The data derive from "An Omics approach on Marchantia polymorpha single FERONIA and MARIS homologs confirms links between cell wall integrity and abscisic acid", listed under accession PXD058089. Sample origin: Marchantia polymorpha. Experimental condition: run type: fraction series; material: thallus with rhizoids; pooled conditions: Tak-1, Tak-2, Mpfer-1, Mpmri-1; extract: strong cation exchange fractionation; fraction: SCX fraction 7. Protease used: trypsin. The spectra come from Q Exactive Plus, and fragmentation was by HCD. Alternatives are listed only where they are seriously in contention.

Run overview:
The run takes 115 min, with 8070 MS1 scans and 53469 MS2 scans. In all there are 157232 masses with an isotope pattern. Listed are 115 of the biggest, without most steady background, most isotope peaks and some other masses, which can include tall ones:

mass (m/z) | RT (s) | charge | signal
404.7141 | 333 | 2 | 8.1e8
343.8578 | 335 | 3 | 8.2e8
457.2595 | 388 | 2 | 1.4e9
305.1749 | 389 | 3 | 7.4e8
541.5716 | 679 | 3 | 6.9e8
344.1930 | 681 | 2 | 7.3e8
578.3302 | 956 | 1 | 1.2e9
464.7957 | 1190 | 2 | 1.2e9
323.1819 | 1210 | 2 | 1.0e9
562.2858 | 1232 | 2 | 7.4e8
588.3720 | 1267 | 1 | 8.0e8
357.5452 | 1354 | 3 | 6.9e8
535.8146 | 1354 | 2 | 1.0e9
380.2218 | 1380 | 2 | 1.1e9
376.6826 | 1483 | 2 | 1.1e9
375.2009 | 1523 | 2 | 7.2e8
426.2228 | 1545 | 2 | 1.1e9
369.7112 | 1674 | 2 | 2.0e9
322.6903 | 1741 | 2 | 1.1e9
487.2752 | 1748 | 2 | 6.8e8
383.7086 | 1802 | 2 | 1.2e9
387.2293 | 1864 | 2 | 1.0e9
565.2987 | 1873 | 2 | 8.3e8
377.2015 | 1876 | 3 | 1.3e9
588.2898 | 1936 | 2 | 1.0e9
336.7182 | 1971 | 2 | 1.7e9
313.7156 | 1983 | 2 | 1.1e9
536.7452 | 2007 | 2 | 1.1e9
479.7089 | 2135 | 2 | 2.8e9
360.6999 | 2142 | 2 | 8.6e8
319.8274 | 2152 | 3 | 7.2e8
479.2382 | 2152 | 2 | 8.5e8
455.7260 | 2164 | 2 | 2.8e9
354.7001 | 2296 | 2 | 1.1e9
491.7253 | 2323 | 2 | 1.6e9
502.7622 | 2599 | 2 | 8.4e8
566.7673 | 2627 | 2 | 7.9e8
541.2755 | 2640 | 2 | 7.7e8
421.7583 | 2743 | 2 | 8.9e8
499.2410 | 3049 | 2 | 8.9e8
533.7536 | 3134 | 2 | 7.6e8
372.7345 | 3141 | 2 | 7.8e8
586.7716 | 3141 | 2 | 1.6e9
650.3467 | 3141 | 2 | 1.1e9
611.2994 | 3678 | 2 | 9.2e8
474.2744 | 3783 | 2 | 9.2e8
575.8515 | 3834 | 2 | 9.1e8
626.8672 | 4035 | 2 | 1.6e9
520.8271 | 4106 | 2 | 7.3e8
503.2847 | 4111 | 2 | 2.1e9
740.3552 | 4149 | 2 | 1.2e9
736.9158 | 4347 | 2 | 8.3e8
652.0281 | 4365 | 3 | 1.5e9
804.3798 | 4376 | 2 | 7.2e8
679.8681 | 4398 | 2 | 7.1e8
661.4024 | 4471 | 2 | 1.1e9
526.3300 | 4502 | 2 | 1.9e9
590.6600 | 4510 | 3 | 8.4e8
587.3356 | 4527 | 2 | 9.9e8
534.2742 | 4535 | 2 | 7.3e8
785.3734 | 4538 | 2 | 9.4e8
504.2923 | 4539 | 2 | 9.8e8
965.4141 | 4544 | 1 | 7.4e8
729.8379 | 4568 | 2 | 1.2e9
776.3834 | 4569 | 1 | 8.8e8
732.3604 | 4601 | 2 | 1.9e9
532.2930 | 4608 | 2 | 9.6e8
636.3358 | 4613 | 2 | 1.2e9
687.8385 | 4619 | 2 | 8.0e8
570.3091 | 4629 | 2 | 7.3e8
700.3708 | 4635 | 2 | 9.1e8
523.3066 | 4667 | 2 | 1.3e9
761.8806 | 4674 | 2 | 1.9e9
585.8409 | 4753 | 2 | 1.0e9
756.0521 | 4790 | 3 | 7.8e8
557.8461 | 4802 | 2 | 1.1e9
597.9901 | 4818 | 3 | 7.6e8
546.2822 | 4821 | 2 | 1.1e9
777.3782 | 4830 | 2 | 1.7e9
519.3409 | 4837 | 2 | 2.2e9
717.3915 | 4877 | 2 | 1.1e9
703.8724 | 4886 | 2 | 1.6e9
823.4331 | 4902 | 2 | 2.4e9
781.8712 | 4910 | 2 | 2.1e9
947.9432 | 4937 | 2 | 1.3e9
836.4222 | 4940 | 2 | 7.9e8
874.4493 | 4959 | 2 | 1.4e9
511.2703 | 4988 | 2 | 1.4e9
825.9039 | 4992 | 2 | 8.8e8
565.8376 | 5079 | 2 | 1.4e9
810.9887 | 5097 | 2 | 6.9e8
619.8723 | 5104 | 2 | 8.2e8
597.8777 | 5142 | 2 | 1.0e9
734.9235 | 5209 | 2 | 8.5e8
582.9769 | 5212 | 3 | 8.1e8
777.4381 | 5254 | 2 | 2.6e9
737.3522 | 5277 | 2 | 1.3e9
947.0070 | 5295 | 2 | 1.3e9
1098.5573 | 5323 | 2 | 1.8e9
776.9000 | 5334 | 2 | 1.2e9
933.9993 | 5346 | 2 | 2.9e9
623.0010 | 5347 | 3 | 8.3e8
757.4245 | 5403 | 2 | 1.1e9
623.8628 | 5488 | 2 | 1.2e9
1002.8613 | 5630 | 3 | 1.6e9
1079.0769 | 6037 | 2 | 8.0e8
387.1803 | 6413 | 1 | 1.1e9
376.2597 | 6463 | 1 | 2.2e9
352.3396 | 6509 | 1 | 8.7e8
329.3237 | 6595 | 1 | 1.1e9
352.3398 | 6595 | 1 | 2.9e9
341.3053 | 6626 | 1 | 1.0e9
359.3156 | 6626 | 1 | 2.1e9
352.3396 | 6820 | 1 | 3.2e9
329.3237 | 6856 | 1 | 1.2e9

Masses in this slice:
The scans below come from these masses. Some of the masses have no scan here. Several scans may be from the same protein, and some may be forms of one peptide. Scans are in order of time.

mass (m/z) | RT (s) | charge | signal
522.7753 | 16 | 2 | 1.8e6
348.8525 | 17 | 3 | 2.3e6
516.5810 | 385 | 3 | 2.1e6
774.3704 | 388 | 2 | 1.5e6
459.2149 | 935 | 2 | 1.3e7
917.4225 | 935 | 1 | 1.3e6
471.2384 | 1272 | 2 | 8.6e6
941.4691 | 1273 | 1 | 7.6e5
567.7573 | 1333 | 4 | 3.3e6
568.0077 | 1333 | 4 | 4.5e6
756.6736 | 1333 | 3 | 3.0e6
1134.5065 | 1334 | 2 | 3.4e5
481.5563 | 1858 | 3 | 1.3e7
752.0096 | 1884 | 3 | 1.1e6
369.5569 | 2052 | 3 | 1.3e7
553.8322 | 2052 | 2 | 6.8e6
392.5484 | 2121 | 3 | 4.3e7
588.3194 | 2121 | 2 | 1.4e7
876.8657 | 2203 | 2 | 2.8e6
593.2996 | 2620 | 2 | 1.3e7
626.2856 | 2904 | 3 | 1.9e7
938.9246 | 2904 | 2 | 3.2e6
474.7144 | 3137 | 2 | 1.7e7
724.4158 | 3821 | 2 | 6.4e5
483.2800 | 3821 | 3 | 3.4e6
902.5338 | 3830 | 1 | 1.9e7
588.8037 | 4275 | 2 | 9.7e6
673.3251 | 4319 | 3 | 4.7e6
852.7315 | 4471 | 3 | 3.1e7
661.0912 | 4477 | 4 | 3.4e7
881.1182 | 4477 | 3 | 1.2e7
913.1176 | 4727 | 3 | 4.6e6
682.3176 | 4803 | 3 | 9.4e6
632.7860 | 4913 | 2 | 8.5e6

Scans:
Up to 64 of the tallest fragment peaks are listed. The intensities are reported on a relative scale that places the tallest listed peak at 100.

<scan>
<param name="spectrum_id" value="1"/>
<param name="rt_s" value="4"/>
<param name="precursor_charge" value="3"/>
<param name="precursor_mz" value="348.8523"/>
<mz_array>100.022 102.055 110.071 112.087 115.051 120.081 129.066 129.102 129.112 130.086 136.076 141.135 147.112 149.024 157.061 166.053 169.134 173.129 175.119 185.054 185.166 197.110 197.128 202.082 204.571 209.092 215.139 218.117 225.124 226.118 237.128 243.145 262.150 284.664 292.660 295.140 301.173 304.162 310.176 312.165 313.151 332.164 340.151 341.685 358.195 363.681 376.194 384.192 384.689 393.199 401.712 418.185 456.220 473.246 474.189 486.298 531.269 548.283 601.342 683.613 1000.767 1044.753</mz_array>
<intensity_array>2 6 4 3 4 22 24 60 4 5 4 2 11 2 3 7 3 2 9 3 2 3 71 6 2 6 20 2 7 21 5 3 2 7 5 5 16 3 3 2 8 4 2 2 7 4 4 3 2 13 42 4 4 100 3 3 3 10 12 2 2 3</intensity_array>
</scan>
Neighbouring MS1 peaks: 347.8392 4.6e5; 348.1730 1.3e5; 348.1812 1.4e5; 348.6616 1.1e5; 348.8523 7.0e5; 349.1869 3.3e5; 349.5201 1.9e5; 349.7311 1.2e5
Likeliest peptide: EISNKPNSR
Confidence: 99%
Source protein: GYF domain-containing protein (MARPO_0013s0059, A0A2R6XI92)
Peak labels:
a(1): 102.055
immonium R-NH3: 112.087
y(1): 175.119
internal-SN: 202.082
a(2): 215.139
b(2)-H2O: 225.124
y(4)^2: 237.128
internal-NK: 243.145
y(2): 262.150
y(5)-NH3^2: 292.660
y(5)^2: 301.173
y(6)^2: 358.195
y(3): 376.194
y(7)-NH3^2: 393.199
y(7)^2: 401.712
y(4)-NH3: 456.220
y(4): 473.246
y(5): 601.342

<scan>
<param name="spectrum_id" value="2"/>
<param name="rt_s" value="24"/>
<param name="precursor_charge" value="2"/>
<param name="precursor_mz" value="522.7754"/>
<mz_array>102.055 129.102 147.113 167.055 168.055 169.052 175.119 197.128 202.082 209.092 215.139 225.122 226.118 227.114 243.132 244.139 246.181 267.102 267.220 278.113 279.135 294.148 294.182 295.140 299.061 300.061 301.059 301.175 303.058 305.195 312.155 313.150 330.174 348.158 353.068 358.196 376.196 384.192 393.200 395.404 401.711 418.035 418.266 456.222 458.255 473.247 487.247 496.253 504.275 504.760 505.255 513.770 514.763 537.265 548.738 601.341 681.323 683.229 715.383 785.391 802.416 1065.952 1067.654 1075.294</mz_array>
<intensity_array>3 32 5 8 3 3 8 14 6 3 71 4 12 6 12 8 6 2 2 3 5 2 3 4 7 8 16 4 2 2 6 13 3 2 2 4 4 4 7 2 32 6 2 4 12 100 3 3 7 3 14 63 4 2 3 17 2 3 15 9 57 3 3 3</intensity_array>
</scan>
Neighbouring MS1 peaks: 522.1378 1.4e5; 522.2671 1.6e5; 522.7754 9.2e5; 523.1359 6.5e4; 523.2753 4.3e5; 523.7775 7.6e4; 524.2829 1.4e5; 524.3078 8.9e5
Same neutral mass as scan 1, at another charge and at about the same time. The peaks in common include scan 1's y(1), y(3), y(4), y(5), y(5)^2, y(6)^2 and y(7)^2.
Likeliest peptide: EISNKPNSR
Confidence: 99%
Source protein: GYF domain-containing protein (MARPO_0013s0059, A0A2R6XI92)
Peak labels:
a(1): 102.055
y(1): 175.119
internal-SN: 202.082
a(2): 215.139
b(2)-H2O: 225.122
b(2): 243.132
y(2)-H2O: 244.139
y(5)^2: 301.175
b(3)-H2O: 312.155
internal-SNK: 330.174
y(6)^2: 358.196
y(3): 376.196
y(7)-NH3^2: 393.200
y(7)^2: 401.711
y(4)-NH3: 456.222
y(8)^2: 458.255
y(4): 473.247
precursor-H2O^2: 513.770
y(5): 601.341
y(6): 715.383
y(7)-NH3: 785.391
y(7): 802.416

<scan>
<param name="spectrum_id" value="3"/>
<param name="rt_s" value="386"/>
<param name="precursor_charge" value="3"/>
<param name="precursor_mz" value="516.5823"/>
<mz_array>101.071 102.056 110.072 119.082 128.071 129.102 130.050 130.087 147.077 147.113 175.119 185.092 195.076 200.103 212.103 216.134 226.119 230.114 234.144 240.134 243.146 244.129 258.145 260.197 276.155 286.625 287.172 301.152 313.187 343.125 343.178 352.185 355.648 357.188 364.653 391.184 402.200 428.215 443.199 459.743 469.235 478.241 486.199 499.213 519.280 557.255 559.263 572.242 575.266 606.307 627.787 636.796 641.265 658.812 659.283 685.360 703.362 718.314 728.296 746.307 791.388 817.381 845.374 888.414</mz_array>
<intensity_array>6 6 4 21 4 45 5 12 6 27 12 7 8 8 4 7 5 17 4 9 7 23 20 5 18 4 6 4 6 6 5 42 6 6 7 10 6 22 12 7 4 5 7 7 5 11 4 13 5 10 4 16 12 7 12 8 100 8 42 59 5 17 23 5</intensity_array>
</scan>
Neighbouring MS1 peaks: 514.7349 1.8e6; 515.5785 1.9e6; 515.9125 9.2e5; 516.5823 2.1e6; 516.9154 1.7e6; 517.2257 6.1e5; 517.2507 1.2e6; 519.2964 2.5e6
Likeliest peptide: RNGDESSVPSKDEK
Confidence: 99%
Source protein: GYF domain-containing protein (MARPO_0013s0059, A0A2R6XI92)
Peak labels:
immonium E: 102.056
y(1)-H2O: 129.102
y(1)-NH3: 130.087
y(1): 147.113
internal-PS: 185.092
internal-SK: 216.134
internal-KD: 244.129
y(2)-H2O: 258.145
y(2): 276.155
b(5)^2: 286.625
internal-PSK: 313.187
y(6)-H2O^2: 343.178
y(6)^2: 352.185
b(7)-H2O^2: 364.653
y(3): 391.184
internal-PSKD: 428.215
b(4): 443.199
y(4): 519.280
internal-PSKDE: 557.255
b(5): 572.242
y(5): 606.307
b(12)-H2O^2: 627.787
b(12)^2: 636.796
b(6)-H2O: 641.265
y(6): 703.362
a(7): 718.314
b(7)-H2O: 728.296
b(7): 746.307
a(8): 817.381
b(8): 845.374

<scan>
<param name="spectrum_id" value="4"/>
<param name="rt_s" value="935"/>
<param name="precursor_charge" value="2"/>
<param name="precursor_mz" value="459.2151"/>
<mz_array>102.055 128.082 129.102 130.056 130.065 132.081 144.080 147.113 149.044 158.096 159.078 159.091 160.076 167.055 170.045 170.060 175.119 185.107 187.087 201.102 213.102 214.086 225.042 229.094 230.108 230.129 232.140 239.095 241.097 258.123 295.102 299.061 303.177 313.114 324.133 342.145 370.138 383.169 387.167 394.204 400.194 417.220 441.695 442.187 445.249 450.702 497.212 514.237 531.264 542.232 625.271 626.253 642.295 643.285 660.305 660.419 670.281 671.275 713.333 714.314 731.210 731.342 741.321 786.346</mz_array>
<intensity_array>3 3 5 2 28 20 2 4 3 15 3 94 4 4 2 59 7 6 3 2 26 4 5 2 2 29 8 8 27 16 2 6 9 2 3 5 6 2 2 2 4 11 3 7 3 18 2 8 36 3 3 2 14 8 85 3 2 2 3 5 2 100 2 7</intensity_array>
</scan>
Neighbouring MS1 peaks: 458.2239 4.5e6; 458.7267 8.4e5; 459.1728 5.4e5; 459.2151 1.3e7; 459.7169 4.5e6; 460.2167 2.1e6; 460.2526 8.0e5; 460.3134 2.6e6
Likeliest peptide: WAENNAGR
Confidence: 99%
Source protein: GYF domain-containing protein (MARPO_0013s0059, A0A2R6XI92)
Peak labels:
immonium E: 102.055
immonium W: 159.091
y(1): 175.119
internal-NN: 229.094
a(2): 230.129
y(2): 232.140
b(2): 258.123
y(3): 303.177
b(3): 387.167
y(4)-NH3: 400.194
y(4): 417.220
precursor-NH3^2: 450.702
y(5)-NH3: 514.237
y(5): 531.264
y(6)-H2O: 642.295
y(6)-NH3: 643.285
y(6): 660.305
y(7)-H2O: 713.333
y(7)-NH3: 714.314
y(7): 731.342

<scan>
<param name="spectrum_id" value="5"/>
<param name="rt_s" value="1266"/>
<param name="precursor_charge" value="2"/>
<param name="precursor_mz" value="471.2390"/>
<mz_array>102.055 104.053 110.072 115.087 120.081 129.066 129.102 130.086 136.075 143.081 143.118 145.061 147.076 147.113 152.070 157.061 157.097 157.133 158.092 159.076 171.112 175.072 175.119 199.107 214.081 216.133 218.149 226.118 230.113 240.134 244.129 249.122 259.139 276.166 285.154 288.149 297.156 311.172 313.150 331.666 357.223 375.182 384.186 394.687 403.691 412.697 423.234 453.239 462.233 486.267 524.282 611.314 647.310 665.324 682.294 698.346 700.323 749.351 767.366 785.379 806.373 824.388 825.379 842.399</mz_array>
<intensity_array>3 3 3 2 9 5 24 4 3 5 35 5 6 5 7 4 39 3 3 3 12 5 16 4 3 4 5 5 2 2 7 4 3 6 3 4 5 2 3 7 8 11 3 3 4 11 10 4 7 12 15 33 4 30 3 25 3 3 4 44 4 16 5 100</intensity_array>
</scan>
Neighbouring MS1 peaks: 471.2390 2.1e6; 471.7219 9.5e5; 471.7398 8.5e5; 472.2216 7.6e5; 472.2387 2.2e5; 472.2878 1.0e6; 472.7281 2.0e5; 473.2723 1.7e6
Likeliest peptide: VGSSSTFTR
Confidence: 99%
Source protein: GYF domain-containing protein (MARPO_0013s0059, A0A2R6XI92)
Peak labels:
immonium F: 120.081
a(2): 129.102
internal-GS: 145.061
internal-SS-CO: 147.076
internal-SS-H2O: 157.061
b(2): 157.097
y(1)-NH3: 158.092
internal-SS: 175.072
y(1): 175.119
a(3): 216.133
b(3)-H2O: 226.118
b(3): 244.129
internal-TF: 249.122
y(2)-NH3: 259.139
y(2): 276.166
y(5)-H2O^2: 297.156
b(4)-H2O: 313.150
y(7)-H2O^2: 384.186
y(8)-H2O^2: 412.697
y(3): 423.234
precursor-H2O^2: 462.233
y(4): 524.282
y(5): 611.314
y(6): 698.346
b(8)-H2O: 749.351
y(7): 785.379
y(8)-H2O: 824.388
y(8)-NH3: 825.379
y(8): 842.399

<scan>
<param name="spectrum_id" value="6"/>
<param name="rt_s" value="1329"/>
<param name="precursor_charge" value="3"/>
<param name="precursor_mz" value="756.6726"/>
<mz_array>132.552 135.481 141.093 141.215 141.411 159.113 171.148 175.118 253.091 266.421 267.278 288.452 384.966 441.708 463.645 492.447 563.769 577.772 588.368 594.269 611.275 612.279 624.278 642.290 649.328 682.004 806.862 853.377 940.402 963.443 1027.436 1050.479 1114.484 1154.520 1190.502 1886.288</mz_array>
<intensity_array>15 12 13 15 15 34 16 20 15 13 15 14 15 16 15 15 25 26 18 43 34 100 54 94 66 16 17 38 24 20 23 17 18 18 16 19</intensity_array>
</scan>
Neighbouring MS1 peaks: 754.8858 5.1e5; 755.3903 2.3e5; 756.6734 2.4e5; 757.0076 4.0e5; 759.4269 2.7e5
Likeliest peptide: SVDHEKSEELSSSGM[+15.9949]GTSGATR
Confidence: 90%
Source protein: GYF domain-containing protein (MARPO_0013s0059, A0A2R6XI92)
Peak labels:
a(2): 159.113
y(1): 175.118
b(10)^2: 577.772
b(11)-H2O^2: 612.279
y(7): 649.328
y(9): 853.377
y(10): 940.402
y(11)-CH4SO: 963.443
y(11): 1027.436
y(12)-CH4SO: 1050.479
y(12): 1114.484
b(10): 1154.520

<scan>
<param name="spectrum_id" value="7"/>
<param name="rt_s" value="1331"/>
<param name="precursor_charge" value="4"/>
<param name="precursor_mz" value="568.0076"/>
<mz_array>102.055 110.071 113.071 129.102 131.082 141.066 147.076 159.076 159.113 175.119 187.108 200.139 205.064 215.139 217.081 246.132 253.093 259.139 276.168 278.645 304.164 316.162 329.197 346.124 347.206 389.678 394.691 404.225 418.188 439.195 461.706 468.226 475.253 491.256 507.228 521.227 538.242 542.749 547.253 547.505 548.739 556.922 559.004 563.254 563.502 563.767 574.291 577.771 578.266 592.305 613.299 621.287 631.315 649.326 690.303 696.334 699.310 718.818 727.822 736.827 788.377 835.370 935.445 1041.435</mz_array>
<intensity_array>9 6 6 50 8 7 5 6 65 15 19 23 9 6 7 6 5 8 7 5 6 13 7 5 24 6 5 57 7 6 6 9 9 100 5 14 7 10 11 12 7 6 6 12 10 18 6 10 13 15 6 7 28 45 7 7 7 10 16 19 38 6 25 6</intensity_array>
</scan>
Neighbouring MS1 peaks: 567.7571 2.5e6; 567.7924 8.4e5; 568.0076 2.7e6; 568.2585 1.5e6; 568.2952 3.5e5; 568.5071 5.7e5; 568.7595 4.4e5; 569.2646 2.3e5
Likeliest peptide: SVDHEKSEELSSSGM[+15.9949]GTSGATR picked at isotope +1
Confidence: 99%
Source protein: GYF domain-containing protein (MARPO_0013s0059, A0A2R6XI92)
Peak labels:
immonium E: 102.055
immonium H: 110.071
internal-GT-CO: 131.082
internal-GT-H2O: 141.066
internal-GT: 159.076
a(2): 159.113
y(1): 175.119
b(2): 187.108
internal-GM[+15.9949]: 205.064
internal-SE: 217.081
y(5)^2: 246.132
internal-DH: 253.093
y(2)-NH3: 259.139
y(2): 276.168
y(7)-H2O^2: 316.162
y(3)-H2O: 329.197
internal-SEE: 346.124
y(3): 347.206
y(8)-H2O^2: 389.678
y(4): 404.225
y(9)-H2O^2: 418.188
b(4): 439.195
y(10)-H2O^2: 461.706
y(5): 491.256
b(9)^2: 521.227
y(12)-H2O^2: 548.739
precursor-H2O^4: 563.254
precursor-NH3^4: 563.502
y(6)-H2O: 574.291
b(10)^2: 577.771
y(6): 592.305
b(11)^2: 621.287
y(7)-H2O: 631.315
y(7): 649.326
b(6): 696.334
b(13)-H2O^2: 699.310
b(14)-H2O^2: 727.822
b(14)^2: 736.827
y(9)-H2O: 835.370

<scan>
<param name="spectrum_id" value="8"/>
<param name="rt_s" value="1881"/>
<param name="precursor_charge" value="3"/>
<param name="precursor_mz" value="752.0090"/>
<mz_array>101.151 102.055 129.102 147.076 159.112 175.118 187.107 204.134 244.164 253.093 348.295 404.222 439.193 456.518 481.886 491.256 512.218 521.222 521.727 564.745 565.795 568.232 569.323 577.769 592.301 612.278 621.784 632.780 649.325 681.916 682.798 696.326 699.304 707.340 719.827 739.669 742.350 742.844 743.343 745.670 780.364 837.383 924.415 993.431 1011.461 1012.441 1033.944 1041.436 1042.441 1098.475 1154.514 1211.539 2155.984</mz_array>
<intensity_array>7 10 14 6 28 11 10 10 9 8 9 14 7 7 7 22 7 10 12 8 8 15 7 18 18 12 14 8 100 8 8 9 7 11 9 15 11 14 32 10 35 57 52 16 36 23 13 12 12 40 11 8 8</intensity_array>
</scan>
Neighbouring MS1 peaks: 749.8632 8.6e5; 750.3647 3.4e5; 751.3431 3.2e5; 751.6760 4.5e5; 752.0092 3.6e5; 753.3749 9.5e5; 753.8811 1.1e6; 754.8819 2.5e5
Likeliest peptide: SVDHEKSEELSSSGMGTSGATR picked at isotope +2
Confidence: 99%
Source protein: GYF domain-containing protein (MARPO_0013s0059, A0A2R6XI92)
Peak labels:
immonium E: 102.055
a(2): 159.112
y(1): 175.118
b(2): 187.107
internal-DH: 253.093
y(4): 404.222
b(4): 439.193
y(5): 491.256
b(9)-H2O^2: 512.218
b(9)^2: 521.222
b(9)^2+i: 521.727
b(5): 568.232
b(10)^2: 577.769
y(6): 592.301
b(11)-H2O^2: 612.278
y(7): 649.325
b(6): 696.326
b(13)-H2O^2: 699.304
precursor-NH3^3: 745.670
y(8): 780.364
y(9): 837.383
y(10): 924.415
y(11)-H2O: 993.431
y(11): 1011.461
b(9): 1041.436
b(9)+i: 1042.441
y(12): 1098.475
b(10): 1154.514
y(13): 1211.539

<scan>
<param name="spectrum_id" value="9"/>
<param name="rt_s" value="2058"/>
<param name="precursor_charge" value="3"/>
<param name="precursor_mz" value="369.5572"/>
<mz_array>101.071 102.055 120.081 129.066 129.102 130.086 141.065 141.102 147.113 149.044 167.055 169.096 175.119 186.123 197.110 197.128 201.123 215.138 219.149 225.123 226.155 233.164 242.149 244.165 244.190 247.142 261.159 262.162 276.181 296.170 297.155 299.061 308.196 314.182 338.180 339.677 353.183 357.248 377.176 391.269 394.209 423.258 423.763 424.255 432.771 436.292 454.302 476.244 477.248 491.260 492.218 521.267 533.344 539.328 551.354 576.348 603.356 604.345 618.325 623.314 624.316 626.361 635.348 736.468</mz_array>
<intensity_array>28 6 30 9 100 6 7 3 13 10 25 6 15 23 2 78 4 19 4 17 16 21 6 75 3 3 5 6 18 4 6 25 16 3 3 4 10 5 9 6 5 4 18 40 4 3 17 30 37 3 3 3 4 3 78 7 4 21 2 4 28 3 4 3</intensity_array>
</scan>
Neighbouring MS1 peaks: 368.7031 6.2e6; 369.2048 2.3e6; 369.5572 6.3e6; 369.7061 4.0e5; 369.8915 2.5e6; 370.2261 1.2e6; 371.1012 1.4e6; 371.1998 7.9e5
Likeliest peptide: ELQGKPPLPK
Confidence: 99%
Source protein: GYF domain-containing protein (MARPO_0013s0059, A0A2R6XI92)
Peak labels:
immonium Q: 101.071
a(1): 102.055
y(1)-H2O: 129.102
y(1)-NH3: 130.086
y(1): 147.113
a(2): 215.138
b(2)-H2O: 225.123
y(2)-H2O: 226.155
y(2): 244.165
y(5)^2: 276.181
internal-PPL: 308.196
internal-QGK: 314.182
b(3)-H2O: 353.183
y(3): 357.248
y(8)-NH3^2: 424.255
y(8)^2: 432.771
y(4)-H2O: 436.292
y(4): 454.302
y(5): 551.354
b(6)-H2O: 635.348
y(7): 736.468

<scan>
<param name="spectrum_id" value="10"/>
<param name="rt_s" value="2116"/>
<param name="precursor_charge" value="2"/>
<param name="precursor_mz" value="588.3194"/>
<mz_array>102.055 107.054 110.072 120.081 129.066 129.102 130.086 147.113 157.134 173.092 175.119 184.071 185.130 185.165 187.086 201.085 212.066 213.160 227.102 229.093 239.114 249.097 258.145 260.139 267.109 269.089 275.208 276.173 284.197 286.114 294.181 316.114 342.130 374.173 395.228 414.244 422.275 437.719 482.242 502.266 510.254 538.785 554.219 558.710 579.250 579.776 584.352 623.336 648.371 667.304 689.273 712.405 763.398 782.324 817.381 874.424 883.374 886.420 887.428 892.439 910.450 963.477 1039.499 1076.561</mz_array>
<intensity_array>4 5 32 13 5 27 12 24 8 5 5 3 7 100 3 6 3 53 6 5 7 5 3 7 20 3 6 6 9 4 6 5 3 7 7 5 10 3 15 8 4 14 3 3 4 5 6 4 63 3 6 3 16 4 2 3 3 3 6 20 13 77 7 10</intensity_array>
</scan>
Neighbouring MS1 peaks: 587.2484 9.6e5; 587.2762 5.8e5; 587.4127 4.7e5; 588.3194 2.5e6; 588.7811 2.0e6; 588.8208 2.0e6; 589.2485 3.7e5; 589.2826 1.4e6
Likeliest peptide: VLAEDPEFKK
Confidence: 99%
Source protein: Plant heme peroxidase family profile domain-containing protein (AXG93_4697s1380, A0A176VQC6)
Peak labels:
immonium E: 102.055
immonium F: 120.081
y(1)-H2O: 129.102
y(1)-NH3: 130.086
y(1): 147.113
internal-LA-CO: 157.134
internal-AE-CO: 173.092
internal-LA: 185.130
a(2): 185.165
internal-AE: 201.085
b(2): 213.160
internal-PE: 227.102
y(2): 275.208
internal-FK: 276.173
b(3): 284.197
internal-AED: 316.114
internal-EDP: 342.130
internal-PEF: 374.173
b(4)-H2O: 395.228
y(3): 422.275
y(7)-H2O^2: 437.719
y(8)^2: 482.242
internal-PEFK: 502.266
b(5)-H2O: 510.254
y(9)^2: 538.785
y(5): 648.371
y(6): 763.398
y(7)-H2O: 874.424
y(7): 892.439
y(8): 963.477
y(9): 1076.561

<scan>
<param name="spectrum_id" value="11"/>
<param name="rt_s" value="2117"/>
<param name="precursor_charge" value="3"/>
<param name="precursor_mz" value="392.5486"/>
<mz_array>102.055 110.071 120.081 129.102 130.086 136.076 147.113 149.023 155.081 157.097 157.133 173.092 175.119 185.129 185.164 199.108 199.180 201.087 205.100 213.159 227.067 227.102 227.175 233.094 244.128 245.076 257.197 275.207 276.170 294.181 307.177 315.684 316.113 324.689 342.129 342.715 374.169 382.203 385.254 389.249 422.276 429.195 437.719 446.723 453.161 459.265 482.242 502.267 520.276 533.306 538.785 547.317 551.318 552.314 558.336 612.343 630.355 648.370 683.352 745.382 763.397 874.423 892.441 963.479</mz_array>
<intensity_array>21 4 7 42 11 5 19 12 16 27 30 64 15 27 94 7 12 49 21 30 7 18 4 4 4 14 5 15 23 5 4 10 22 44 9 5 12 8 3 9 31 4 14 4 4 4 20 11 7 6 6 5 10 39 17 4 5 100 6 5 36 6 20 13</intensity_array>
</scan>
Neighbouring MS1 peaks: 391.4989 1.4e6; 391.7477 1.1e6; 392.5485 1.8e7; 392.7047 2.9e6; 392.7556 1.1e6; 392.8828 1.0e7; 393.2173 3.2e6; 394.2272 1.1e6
Same neutral mass as scan 10, at another charge and at about the same time. Shared peaks include that scan's y(2), y(3), y(5), y(6), y(7), y(8), y(8)^2 and y(9)^2.
Likeliest peptide: VLAEDPEFKK
Confidence: 99%
Source protein: Plant heme peroxidase family profile domain-containing protein (AXG93_4697s1380, A0A176VQC6)
Peak labels:
immonium E: 102.055
immonium F: 120.081
y(1)-H2O: 129.102
y(1)-NH3: 130.086
y(1): 147.113
internal-LA-CO: 157.133
internal-AE-CO: 173.092
internal-LA: 185.129
a(2): 185.164
internal-PE-CO: 199.108
internal-AE: 201.087
b(2): 213.159
internal-ED-H2O: 227.067
internal-PE: 227.102
internal-ED: 245.076
y(2)-H2O: 257.197
y(2): 275.207
internal-FK: 276.170
y(5)-H2O^2: 315.684
internal-AED: 316.113
y(5)^2: 324.689
internal-EDP: 342.129
internal-PEF: 374.169
y(6)^2: 382.203
y(3): 422.276
internal-LAED: 429.195
y(7)-H2O^2: 437.719
y(7)^2: 446.723
y(8)^2: 482.242
internal-PEFK: 502.267
y(4)-H2O: 533.306
y(9)^2: 538.785
y(4): 551.318
y(5)-H2O: 630.355
y(5): 648.370
y(6)-H2O: 745.382
y(6): 763.397
y(7)-H2O: 874.423
y(7): 892.441
y(8): 963.479

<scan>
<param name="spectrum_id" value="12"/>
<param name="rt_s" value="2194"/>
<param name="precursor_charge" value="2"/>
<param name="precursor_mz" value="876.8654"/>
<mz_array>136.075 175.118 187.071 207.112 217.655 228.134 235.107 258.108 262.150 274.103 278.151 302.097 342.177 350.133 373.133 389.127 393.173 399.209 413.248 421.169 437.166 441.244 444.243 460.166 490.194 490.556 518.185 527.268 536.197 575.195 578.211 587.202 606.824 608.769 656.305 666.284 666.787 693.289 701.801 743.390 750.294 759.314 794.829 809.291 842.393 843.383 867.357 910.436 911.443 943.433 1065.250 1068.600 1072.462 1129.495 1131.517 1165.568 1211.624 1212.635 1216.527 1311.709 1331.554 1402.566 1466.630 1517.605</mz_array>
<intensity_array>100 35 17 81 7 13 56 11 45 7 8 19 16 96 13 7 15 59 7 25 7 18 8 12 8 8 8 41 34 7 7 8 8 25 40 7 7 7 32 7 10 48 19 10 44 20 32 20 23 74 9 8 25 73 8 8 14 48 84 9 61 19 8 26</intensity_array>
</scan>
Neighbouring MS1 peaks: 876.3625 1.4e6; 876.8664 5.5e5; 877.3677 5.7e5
Likeliest peptide: YADADSGETWEQHSR picked at isotope +1
Confidence: 99%
Source protein: GYF domain-containing protein (MARPO_0013s0059, A0A2R6XI92)
Peak labels:
immonium Y: 136.075
y(1): 175.118
internal-AD: 187.071
a(2): 207.112
b(2): 235.107
internal-EQ: 258.108
y(2): 262.150
internal-ADS: 274.103
internal-DAD: 302.097
b(3): 350.133
internal-ADAD: 373.133
internal-DADS: 389.127
a(4): 393.173
y(3): 399.209
b(4): 421.169
b(5)-H2O: 518.185
y(4): 527.268
b(5): 536.197
y(10)^2: 608.769
y(5): 656.305
y(11)^2: 666.284
y(11)^2+i: 666.787
y(12)-NH3^2: 693.289
y(12)^2: 701.801
y(13)^2: 759.314
y(14)^2: 794.829
b(8): 809.291
y(6): 842.393
precursor-H2O^2: 867.357
y(7): 943.433
y(9): 1129.495
y(10): 1216.527
y(11): 1331.554
y(13): 1517.605

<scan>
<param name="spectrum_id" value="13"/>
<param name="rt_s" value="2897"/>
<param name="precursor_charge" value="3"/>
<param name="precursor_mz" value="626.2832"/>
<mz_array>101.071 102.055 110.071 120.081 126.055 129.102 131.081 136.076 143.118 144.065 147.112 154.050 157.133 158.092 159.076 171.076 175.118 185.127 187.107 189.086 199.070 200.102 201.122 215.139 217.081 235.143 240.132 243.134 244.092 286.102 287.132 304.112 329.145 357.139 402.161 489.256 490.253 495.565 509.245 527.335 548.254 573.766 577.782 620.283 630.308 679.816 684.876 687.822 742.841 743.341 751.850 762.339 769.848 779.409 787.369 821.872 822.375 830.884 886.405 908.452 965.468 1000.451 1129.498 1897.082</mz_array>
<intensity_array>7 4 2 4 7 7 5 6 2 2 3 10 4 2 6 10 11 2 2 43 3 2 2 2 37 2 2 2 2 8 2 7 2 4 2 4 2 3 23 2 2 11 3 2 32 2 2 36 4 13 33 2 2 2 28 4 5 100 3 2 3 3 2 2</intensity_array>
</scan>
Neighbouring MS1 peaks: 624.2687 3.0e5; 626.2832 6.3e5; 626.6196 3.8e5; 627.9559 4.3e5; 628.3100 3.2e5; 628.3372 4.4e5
Likeliest peptide: SESAQDLEGGREEAGWR
Confidence: 99%
Source protein: GYF domain-containing protein (MARPO_0013s0059, A0A2R6XI92)
Peak labels:
immonium Q: 101.071
immonium E: 102.055
internal-SA-CO: 131.081
y(1)-NH3: 158.092
internal-SA: 159.076
y(1): 175.118
a(2): 189.086
b(2)-H2O: 199.070
internal-AQ: 200.102
internal-LE-CO: 215.139
b(2): 217.081
internal-LE: 243.134
internal-QD: 244.092
b(3)-H2O: 286.102
internal-SAQ: 287.132
b(3): 304.112
b(4)-H2O: 357.139
internal-SAQD: 402.161
y(4): 489.256
y(9)^2: 509.245
y(10)^2: 573.766
precursor-H2O^3: 620.283
y(11)^2: 630.308
y(12)^2: 687.822
y(13)-H2O^2: 742.841
y(13)-NH3^2: 743.341
y(13)^2: 751.850
y(14)^2: 787.369
y(15)-H2O^2: 821.872
y(15)-NH3^2: 822.375
y(15)^2: 830.884
y(7)-NH3: 886.405
y(9)-NH3: 1000.451
y(10)-NH3: 1129.498

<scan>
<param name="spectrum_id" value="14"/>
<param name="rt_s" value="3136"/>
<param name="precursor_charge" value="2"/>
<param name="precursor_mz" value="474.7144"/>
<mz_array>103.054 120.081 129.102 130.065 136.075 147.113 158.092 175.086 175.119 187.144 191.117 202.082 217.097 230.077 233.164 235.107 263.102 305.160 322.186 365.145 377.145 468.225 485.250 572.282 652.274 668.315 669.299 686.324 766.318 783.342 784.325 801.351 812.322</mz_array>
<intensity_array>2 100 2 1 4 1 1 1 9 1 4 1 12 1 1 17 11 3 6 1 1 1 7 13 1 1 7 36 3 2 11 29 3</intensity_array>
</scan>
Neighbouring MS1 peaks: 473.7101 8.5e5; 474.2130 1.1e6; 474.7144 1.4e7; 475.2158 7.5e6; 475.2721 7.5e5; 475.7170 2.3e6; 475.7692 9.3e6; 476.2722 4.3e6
Likeliest peptide: FDNSYFR
Confidence: 99%
Source protein: Plant heme peroxidase family profile domain-containing protein (AXG93_4697s1380, A0A176VQC6)
Peak labels:
immonium F: 120.081
immonium Y: 136.075
y(1)-NH3: 158.092
y(1): 175.119
internal-NS: 202.082
internal-DN: 230.077
a(2): 235.107
b(2): 263.102
y(2)-NH3: 305.160
y(2): 322.186
internal-NSY: 365.145
b(3): 377.145
y(3)-NH3: 468.225
y(3): 485.250
y(4): 572.282
y(5)-H2O: 668.315
y(5)-NH3: 669.299
y(5): 686.324
y(6)-H2O: 783.342
y(6)-NH3: 784.325
y(6): 801.351

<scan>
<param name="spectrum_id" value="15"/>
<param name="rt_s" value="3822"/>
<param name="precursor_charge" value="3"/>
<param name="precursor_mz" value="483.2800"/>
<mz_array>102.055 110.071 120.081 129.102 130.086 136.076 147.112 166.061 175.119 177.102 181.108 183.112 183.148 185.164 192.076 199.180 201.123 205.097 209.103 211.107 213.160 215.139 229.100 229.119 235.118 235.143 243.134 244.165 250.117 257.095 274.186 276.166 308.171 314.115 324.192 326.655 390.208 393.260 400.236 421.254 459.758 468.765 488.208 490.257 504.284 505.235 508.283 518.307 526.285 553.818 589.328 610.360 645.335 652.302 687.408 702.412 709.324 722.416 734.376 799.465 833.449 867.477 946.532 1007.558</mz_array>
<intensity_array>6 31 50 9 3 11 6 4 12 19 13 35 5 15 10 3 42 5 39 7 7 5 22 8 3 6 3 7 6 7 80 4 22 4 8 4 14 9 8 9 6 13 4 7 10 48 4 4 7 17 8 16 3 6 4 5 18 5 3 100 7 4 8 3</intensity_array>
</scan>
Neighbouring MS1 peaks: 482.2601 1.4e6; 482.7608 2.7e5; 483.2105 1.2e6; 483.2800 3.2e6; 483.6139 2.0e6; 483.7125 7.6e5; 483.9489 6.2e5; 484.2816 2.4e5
Likeliest peptide: EVLVAHPLVTDVR
Confidence: 99%
Source protein: 7,8-dihydroneopterin aldolase (MARPO_0109s0052, A0A2R6WCQ3)
Peak labels:
a(1): 102.055
immonium H: 110.071
y(1): 175.119
internal-AH-CO: 181.108
internal-VL-CO: 185.164
a(2): 201.123
internal-AH: 209.103
b(2)-H2O: 211.107
internal-VL: 213.160
b(2): 229.119
internal-HP: 235.118
y(2): 274.186
internal-VAH: 308.171
b(3)-H2O: 324.192
y(7)^2: 400.236
b(8)-H2O^2: 421.254
y(8)-H2O^2: 459.758
y(8)^2: 468.765
y(4): 490.257
y(9)^2: 504.284
internal-PLVTD: 526.285
y(10)^2: 553.818
y(5): 589.328
y(11)^2: 610.360
y(6): 702.412
y(7): 799.465
y(9): 1007.558

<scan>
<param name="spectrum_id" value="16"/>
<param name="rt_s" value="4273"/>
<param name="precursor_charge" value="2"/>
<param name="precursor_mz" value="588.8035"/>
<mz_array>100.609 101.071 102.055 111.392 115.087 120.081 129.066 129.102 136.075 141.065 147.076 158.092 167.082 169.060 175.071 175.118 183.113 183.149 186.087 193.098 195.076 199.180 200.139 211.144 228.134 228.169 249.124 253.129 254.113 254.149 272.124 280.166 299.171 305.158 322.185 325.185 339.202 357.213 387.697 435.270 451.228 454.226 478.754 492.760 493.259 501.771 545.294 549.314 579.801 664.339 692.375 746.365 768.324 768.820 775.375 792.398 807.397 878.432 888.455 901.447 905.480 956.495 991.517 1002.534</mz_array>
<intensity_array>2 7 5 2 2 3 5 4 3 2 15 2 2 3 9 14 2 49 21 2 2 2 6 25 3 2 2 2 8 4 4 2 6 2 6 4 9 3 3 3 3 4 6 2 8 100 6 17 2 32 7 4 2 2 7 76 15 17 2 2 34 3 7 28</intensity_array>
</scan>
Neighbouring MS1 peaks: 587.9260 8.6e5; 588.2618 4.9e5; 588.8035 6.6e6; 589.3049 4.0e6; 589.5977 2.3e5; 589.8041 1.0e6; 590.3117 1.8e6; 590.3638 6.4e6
Likeliest peptide: SSPLQDNLFR
Confidence: 99%
Source protein: GYF domain-containing protein (MARPO_0013s0059, A0A2R6XI92)
Peak labels:
immonium Q: 101.071
immonium F: 120.081
a(2): 147.076
y(1)-NH3: 158.092
b(2): 175.071
y(1): 175.118
internal-PL-CO: 183.149
internal-NL-CO: 200.139
internal-PL: 211.144
internal-NL: 228.134
b(3)-H2O: 254.113
b(3): 272.124
y(2)-NH3: 305.158
y(2): 322.185
internal-PLQ: 339.202
y(6)-H2O^2: 387.697
y(3): 435.270
internal-PLQD: 454.226
y(8)-H2O^2: 492.760
y(8)-NH3^2: 493.259
y(8)^2: 501.771
y(4): 549.314
precursor-H2O^2: 579.801
y(5): 664.339
y(6)-NH3: 775.375
y(6): 792.398
y(7)-NH3: 888.455
y(7): 905.480
y(8): 1002.534

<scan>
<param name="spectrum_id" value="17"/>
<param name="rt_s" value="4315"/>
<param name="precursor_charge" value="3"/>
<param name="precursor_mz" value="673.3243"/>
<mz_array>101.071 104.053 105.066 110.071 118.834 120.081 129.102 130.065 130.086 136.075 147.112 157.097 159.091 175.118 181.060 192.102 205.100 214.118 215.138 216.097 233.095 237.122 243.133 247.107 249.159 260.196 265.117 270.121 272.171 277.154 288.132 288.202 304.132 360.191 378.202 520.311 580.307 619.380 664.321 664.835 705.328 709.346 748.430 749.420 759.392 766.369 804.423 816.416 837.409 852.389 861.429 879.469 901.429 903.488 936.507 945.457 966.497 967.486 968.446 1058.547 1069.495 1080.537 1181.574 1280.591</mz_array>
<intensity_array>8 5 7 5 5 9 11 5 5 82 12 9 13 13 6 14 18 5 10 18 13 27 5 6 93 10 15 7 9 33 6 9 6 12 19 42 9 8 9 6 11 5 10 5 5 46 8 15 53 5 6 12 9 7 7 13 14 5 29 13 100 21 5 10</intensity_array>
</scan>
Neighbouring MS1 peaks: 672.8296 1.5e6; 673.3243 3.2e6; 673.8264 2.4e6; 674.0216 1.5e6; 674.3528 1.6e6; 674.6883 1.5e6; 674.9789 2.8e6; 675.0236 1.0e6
Likeliest peptide: not identified

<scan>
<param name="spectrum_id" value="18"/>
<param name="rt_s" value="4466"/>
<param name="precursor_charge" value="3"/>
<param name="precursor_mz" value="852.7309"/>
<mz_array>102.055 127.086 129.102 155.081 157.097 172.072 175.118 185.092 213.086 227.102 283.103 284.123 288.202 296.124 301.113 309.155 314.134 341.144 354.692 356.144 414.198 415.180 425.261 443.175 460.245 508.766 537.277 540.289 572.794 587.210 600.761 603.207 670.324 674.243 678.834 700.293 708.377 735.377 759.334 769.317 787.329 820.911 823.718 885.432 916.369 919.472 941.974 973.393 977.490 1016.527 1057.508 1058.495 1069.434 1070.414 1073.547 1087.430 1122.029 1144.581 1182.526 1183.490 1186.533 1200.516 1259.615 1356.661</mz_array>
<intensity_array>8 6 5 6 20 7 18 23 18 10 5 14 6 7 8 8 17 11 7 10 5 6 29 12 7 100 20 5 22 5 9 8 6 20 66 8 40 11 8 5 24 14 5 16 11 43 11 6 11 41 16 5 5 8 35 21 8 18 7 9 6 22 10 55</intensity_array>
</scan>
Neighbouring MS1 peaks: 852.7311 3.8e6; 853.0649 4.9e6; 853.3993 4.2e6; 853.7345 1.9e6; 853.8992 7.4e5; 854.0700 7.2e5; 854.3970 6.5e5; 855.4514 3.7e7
Likeliest peptide: SPEEC[+57.0215]AIEGNLPDAGPPNPADHLR
Confidence: 98%
Source protein: Plant heme peroxidase family profile domain-containing protein (AXG93_4697s1380, A0A176VQC6)
Peak labels:
immonium E: 102.055
internal-GP-CO: 127.086
internal-GP: 155.081
a(2): 157.097
internal-GN: 172.072
y(1): 175.118
b(2): 185.092
internal-PD: 213.086
internal-PE: 227.102
internal-EGN-H2O: 283.103
internal-PDA: 284.123
y(2): 288.202
b(3)-H2O: 296.124
internal-EGN: 301.113
internal-PPN: 309.155
b(3): 314.134
internal-PDAG: 341.144
y(6)^2: 354.692
internal-PEE: 356.144
internal-IEGN: 414.198
a(4): 415.180
y(3): 425.261
b(4): 443.175
y(8)^2: 460.245
y(9)^2: 508.766
y(10)^2: 537.277
y(4): 540.289
y(11)^2: 572.794
internal-PEEC[+57.0215]A: 587.210
b(5): 603.207
y(13)-NH3^2: 670.324
b(6): 674.243
y(13)^2: 678.834
internal-PEEC[+57.0215]AI: 700.293
y(6): 708.377
y(14)^2: 735.377
a(7): 759.334
b(7)-H2O: 769.317
b(7): 787.329
y(16)^2: 820.911
y(23)^3: 823.718
y(17)^2: 885.432
b(8): 916.369
y(8): 919.472
y(18)^2: 941.974
b(9): 973.393
y(19)^2: 977.490
y(9): 1016.527
y(20)^2: 1057.508
b(10)-NH3: 1070.414
y(10): 1073.547
b(10): 1087.430
y(21)^2: 1122.029
y(11): 1144.581
b(11)-NH3: 1183.490
b(11): 1200.516
y(12): 1259.615
y(13): 1356.661

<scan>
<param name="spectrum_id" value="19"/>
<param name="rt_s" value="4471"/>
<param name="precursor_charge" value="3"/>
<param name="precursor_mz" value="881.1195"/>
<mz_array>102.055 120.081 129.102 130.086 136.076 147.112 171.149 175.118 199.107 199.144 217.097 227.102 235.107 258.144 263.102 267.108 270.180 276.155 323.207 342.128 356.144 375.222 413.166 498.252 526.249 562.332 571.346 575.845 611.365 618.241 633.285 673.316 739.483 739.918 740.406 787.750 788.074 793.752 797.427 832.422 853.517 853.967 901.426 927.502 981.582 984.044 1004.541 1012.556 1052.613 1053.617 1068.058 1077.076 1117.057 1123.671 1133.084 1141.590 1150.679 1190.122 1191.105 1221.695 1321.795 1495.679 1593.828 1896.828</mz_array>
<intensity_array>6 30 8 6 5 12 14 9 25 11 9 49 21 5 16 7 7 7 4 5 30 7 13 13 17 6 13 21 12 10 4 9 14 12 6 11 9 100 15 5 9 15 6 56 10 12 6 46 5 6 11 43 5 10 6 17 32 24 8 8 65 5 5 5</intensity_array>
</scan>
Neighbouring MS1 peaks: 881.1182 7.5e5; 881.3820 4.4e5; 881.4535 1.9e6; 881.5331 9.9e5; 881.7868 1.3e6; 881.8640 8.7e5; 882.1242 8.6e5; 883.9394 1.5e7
Likeliest peptide: FDPEEGIFIDQEAPPKKEPVVEK
Confidence: 99%
Source protein: Plant heme peroxidase family profile domain-containing protein (AXG93_4697s1380, A0A176VQC6)
Peak labels:
immonium E: 102.055
immonium F: 120.081
y(1)-H2O: 129.102
y(1)-NH3: 130.086
y(1): 147.112
internal-VV-CO: 171.149
internal-PE-CO: 199.107
internal-VV: 199.144
internal-PE: 227.102
a(2): 235.107
y(2)-H2O: 258.144
b(2): 263.102
y(2): 276.155
internal-PPK: 323.207
internal-DPE: 342.128
internal-PEE: 356.144
y(3): 375.222
internal-PEEG: 413.166
internal-PEEGI: 526.249
y(5): 571.346
y(10)^2: 575.845
y(11)^2: 611.365
b(5): 618.241
internal-PEEGIF: 673.316
y(13)^2: 739.918
y(21)^3: 793.752
y(14)^2: 797.427
y(15)^2: 853.967
y(16)^2: 927.502
y(17)^2: 984.044
y(18)^2: 1012.556
y(9): 1053.617
y(19)^2: 1077.076
y(20)-NH3^2: 1133.084
y(20)^2: 1141.590
y(10): 1150.679
y(21)^2: 1190.122
y(14): 1593.828

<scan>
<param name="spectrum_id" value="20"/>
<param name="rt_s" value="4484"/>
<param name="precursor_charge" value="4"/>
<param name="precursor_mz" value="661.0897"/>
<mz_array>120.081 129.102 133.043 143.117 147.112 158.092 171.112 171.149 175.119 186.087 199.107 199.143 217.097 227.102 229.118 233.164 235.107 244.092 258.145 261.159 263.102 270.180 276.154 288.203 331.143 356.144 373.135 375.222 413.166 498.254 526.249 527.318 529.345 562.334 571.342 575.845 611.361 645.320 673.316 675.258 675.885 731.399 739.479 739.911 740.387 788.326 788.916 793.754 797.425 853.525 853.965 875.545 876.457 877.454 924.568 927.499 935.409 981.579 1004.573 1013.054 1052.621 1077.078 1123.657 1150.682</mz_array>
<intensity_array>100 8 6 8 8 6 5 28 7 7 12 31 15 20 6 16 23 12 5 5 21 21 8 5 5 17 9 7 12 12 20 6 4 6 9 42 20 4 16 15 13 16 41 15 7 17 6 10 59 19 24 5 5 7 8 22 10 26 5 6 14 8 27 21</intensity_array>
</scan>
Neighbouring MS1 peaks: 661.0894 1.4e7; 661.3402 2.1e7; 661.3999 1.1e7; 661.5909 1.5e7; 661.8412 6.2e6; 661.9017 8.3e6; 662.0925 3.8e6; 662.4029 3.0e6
Same neutral mass as scan 19, at another charge and at about the same time. Recurring here: scan 19's y(10)^2, y(11)^2, y(13)^2, y(14)^2, y(15)^2, y(16)^2, y(19)^2 and y(21)^3.
Likeliest peptide: FDPEEGIFIDQEAPPKKEPVVEK
Confidence: 99%
Source protein: Plant heme peroxidase family profile domain-containing protein (AXG93_4697s1380, A0A176VQC6)
Peak labels:
immonium F: 120.081
y(1)-H2O: 129.102
internal-GI-CO: 143.117
y(1): 147.112
internal-GI: 171.112
internal-PE-CO: 199.107
internal-PE: 227.102
internal-ID: 229.118
internal-IF-CO: 233.164
a(2): 235.107
internal-DQ: 244.092
y(2)-H2O: 258.145
internal-IF: 261.159
b(2): 263.102
y(2): 276.154
internal-PEE: 356.144
internal-DQE: 373.135
y(3): 375.222
internal-PEEG: 413.166
internal-PEEGI: 526.249
y(9)^2: 527.318
y(5): 571.342
y(10)^2: 575.845
y(11)^2: 611.361
internal-PEEGIF: 673.316
b(6): 675.258
y(12)^2: 675.885
y(13)-NH3^2: 731.399
y(13)^2: 739.911
y(14)-NH3^2: 788.916
y(21)^3: 793.754
y(14)^2: 797.425
y(15)^2: 853.965
y(16)^2: 927.499
b(8): 935.409
y(19)^2: 1077.078
y(10): 1150.682
Probable co-eluting peptide: VVAAGANPIQIIR [z=2] - y(1) 175.119, b(2) 199.143, b(3) 270.180, y(2) 288.203, y(4) 529.345, y(6) 739.479, y(7) 853.525, y(9) 981.579, y(10) 1052.621, y(11) 1123.657

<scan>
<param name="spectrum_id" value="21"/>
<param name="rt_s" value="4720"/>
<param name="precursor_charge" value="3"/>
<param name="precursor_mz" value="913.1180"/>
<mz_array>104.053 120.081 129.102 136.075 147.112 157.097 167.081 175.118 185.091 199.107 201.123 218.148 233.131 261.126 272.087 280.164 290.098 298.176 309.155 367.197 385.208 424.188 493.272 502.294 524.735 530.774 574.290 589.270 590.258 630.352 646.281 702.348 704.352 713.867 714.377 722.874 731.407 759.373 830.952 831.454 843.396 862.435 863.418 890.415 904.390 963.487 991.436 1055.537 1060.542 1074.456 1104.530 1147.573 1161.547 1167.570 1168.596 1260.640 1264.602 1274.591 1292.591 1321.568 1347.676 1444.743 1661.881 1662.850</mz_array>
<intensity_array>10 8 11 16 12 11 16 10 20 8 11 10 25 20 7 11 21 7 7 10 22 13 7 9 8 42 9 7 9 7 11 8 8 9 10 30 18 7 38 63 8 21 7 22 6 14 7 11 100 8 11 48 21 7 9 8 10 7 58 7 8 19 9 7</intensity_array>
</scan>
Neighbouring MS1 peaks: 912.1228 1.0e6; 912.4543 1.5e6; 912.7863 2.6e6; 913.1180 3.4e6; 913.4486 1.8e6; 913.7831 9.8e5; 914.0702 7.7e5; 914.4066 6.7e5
Likeliest peptide: M[+15.9949]LYQSSYGQPPN[+0.9840]LALSQSQIDHLK picked at isotope +2
Confidence: 40%
Not ruled out: other (60%)
Source protein: xyloglucan:xyloglucosyl transferase (AXG93_2175s1680, A0A176W6G8), if the peptide is right
Peak labels:
immonium M: 104.053
y(1)-H2O: 129.102
immonium Y: 136.075
y(1): 147.112
a(2): 233.131
b(2): 261.126
b(3): 424.188
y(15)^2: 831.454
y(9): 1055.537
b(9): 1074.456
y(21)-H2O^2: 1147.573
y(15): 1661.881

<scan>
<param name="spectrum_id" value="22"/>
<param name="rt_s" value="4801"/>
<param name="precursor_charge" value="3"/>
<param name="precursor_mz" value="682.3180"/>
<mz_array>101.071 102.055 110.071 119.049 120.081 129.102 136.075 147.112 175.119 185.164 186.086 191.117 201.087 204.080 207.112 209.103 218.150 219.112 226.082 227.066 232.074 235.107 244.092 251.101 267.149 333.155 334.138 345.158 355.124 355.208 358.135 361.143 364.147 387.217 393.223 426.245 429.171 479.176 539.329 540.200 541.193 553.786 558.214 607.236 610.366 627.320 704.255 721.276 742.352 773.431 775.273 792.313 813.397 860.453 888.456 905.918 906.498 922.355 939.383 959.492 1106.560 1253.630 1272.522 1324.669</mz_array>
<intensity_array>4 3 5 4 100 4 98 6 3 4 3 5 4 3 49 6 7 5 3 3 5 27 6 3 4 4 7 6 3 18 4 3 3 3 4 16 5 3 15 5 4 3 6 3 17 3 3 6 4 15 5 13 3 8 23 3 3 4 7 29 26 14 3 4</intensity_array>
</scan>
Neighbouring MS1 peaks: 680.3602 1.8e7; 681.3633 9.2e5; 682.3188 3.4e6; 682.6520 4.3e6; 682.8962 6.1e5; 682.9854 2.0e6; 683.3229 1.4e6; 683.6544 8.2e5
Likeliest peptide: YAEDQNAFFADYALAHAK
Confidence: 99%
Source protein: Plant heme peroxidase family profile domain-containing protein (AXG93_4697s1380, A0A176VQC6)
Peak labels:
immonium Q: 101.071
immonium E: 102.055
immonium H: 110.071
immonium F: 120.081
y(1)-H2O: 129.102
immonium Y: 136.075
y(1): 147.112
internal-NA: 186.086
internal-AF-CO: 191.117
internal-AE: 201.087
a(2): 207.112
internal-AH: 209.103
y(2): 218.150
internal-AF: 219.112
b(2): 235.107
internal-DQ: 244.092
internal-NAF: 333.155
internal-FAD: 334.138
y(3): 355.208
internal-DQN: 358.135
b(3): 364.147
y(7)^2: 387.217
internal-ALAH: 393.223
y(4): 426.245
internal-DQNA: 429.171
b(4): 479.176
y(5): 539.329
y(10)^2: 553.786
b(5): 607.236
y(6): 610.366
y(11)^2: 627.320
b(6)-NH3: 704.255
b(6): 721.276
y(7): 773.431
b(7): 792.313
y(8): 888.456
y(16)^2: 905.918
b(8)-NH3: 922.355
b(8): 939.383
y(9): 959.492
y(10): 1106.560
y(11): 1253.630
b(11): 1272.522
y(12): 1324.669

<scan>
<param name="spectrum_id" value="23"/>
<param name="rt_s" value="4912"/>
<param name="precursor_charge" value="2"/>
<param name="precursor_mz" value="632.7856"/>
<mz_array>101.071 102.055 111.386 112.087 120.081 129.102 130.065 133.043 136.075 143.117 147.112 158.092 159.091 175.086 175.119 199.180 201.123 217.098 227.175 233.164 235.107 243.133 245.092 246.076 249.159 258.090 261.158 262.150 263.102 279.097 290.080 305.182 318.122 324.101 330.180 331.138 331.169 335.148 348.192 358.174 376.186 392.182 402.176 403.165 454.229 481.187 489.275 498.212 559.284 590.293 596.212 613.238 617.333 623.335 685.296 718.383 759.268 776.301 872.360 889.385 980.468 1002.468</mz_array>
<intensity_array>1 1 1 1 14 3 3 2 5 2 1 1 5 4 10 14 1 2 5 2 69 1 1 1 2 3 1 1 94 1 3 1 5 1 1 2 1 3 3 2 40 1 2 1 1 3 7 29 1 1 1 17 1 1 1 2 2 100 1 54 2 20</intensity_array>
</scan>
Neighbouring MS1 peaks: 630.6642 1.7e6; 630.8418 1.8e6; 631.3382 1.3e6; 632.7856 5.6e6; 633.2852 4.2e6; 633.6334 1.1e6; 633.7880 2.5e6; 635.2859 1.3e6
Likeliest peptide: DFLIYDYC[+57.0215]R
Confidence: 99%
Source protein: xyloglucan:xyloglucosyl transferase (AXG93_2175s1680, A0A176W6G8)
Peak labels:
immonium R-NH3: 112.087
immonium F: 120.081
immonium C(cam): 133.043
immonium Y: 136.075
y(1)-NH3: 158.092
y(1): 175.119
internal-LI-CO: 199.180
internal-LI: 227.175
internal-FL-CO: 233.164
a(2): 235.107
b(2)-H2O: 245.092
internal-FL: 261.158
b(2): 263.102
internal-YD: 279.097
y(2)-NH3: 318.122
internal-YC[+57.0215]: 324.101
y(2): 335.148
a(3): 348.192
b(3)-H2O: 358.174
b(3): 376.186
internal-IYD: 392.182
y(3)-NH3: 481.187
b(4): 489.275
y(3): 498.212
y(4)-NH3: 596.212
y(4): 613.238
y(5)-NH3: 759.268
y(5): 776.301
y(6)-NH3: 872.360
y(6): 889.385
y(7): 1002.468

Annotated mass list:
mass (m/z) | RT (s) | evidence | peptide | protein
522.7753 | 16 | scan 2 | EISNKPNSR | GYF domain-containing protein (A0A2R6XI92)
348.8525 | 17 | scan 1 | EISNKPNSR | GYF domain-containing protein (A0A2R6XI92)
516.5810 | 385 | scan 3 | RNGDESSVPSKDEK | GYF domain-containing protein (A0A2R6XI92)
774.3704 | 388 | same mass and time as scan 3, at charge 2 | RNGDESSVPSKDEK | GYF domain-containing protein (A0A2R6XI92)
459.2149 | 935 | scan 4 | WAENNAGR | GYF domain-containing protein (A0A2R6XI92)
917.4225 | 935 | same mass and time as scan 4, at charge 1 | WAENNAGR | GYF domain-containing protein (A0A2R6XI92)
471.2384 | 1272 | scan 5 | VGSSSTFTR | GYF domain-containing protein (A0A2R6XI92)
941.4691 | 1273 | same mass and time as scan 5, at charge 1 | VGSSSTFTR | GYF domain-containing protein (A0A2R6XI92)
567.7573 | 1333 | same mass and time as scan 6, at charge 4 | SVDHEKSEELSSSGM[+15.9949]GTSGATR | GYF domain-containing protein (A0A2R6XI92)
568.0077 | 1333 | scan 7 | SVDHEKSEELSSSGM[+15.9949]GTSGATR picked at isotope +1 | GYF domain-containing protein (A0A2R6XI92)
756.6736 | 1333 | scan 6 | SVDHEKSEELSSSGM[+15.9949]GTSGATR | GYF domain-containing protein (A0A2R6XI92)
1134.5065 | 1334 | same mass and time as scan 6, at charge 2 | SVDHEKSEELSSSGM[+15.9949]GTSGATR | GYF domain-containing protein (A0A2R6XI92)
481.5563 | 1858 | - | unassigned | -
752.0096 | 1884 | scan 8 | SVDHEKSEELSSSGMGTSGATR picked at isotope +2 | GYF domain-containing protein (A0A2R6XI92)
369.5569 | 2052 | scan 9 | ELQGKPPLPK | GYF domain-containing protein (A0A2R6XI92)
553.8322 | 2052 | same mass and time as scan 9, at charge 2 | ELQGKPPLPK | GYF domain-containing protein (A0A2R6XI92)
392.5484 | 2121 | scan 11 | VLAEDPEFKK | Plant heme peroxidase family profile domain-containing protein (A0A176VQC6)
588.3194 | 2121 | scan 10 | VLAEDPEFKK | Plant heme peroxidase family profile domain-containing protein (A0A176VQC6)
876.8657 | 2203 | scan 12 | YADADSGETWEQHSR picked at isotope +1 | GYF domain-containing protein (A0A2R6XI92)
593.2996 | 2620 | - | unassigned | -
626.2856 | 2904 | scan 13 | SESAQDLEGGREEAGWR | GYF domain-containing protein (A0A2R6XI92)
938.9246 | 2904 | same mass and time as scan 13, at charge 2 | SESAQDLEGGREEAGWR | GYF domain-containing protein (A0A2R6XI92)
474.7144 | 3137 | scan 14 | FDNSYFR | Plant heme peroxidase family profile domain-containing protein (A0A176VQC6)
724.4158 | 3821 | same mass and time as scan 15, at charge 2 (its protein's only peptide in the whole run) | EVLVAHPLVTDVR | 7,8-dihydroneopterin aldolase (A0A2R6WCQ3) (rests on one peptide)
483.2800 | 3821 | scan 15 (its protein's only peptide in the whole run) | EVLVAHPLVTDVR | 7,8-dihydroneopterin aldolase (A0A2R6WCQ3) (rests on one peptide)
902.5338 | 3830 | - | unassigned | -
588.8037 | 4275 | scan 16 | SSPLQDNLFR | GYF domain-containing protein (A0A2R6XI92)
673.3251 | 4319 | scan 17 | unassigned | -
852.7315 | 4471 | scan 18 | SPEEC[+57.0215]AIEGNLPDAGPPNPADHLR | Plant heme peroxidase family profile domain-containing protein (A0A176VQC6)
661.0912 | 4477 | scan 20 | FDPEEGIFIDQEAPPKKEPVVEK | Plant heme peroxidase family profile domain-containing protein (A0A176VQC6)
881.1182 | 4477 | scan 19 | FDPEEGIFIDQEAPPKKEPVVEK | Plant heme peroxidase family profile domain-containing protein (A0A176VQC6)
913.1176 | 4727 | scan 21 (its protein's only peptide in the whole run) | M[+15.9949]LYQSSYGQPPN[+0.9840]LALSQSQIDHLK picked at isotope +2 (only a guess) | xyloglucan:xyloglucosyl transferase (A0A176W6G8), if the peptide is right (rests on one peptide)
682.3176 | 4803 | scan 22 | YAEDQNAFFADYALAHAK | Plant heme peroxidase family profile domain-containing protein (A0A176VQC6)
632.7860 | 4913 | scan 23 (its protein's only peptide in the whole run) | DFLIYDYC[+57.0215]R | xyloglucan:xyloglucosyl transferase (A0A176W6G8) (rests on one peptide)

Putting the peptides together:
- Scans 1, 2, 3, 4, 5, 6, 7, 8, 9, 12, 13 and 16: 9 peptides of GYF domain-containing protein (MARPO_0013s0059, A0A2R6XI92). These scans cover residues 194-201, 368-377, 390-398, 523-554, 587-600, 669-690, 701-709 and 827-836 of its 2195 residues.
- Scans 10, 11, 14, 18, 19, 20 and 22: 5 peptides of Plant heme peroxidase family profile domain-containing protein (AXG93_4697s1380, A0A176VQC6). These scans cover residues 443-466, 476-482, 500-509, 514-531 and 539-561 of its 586 residues.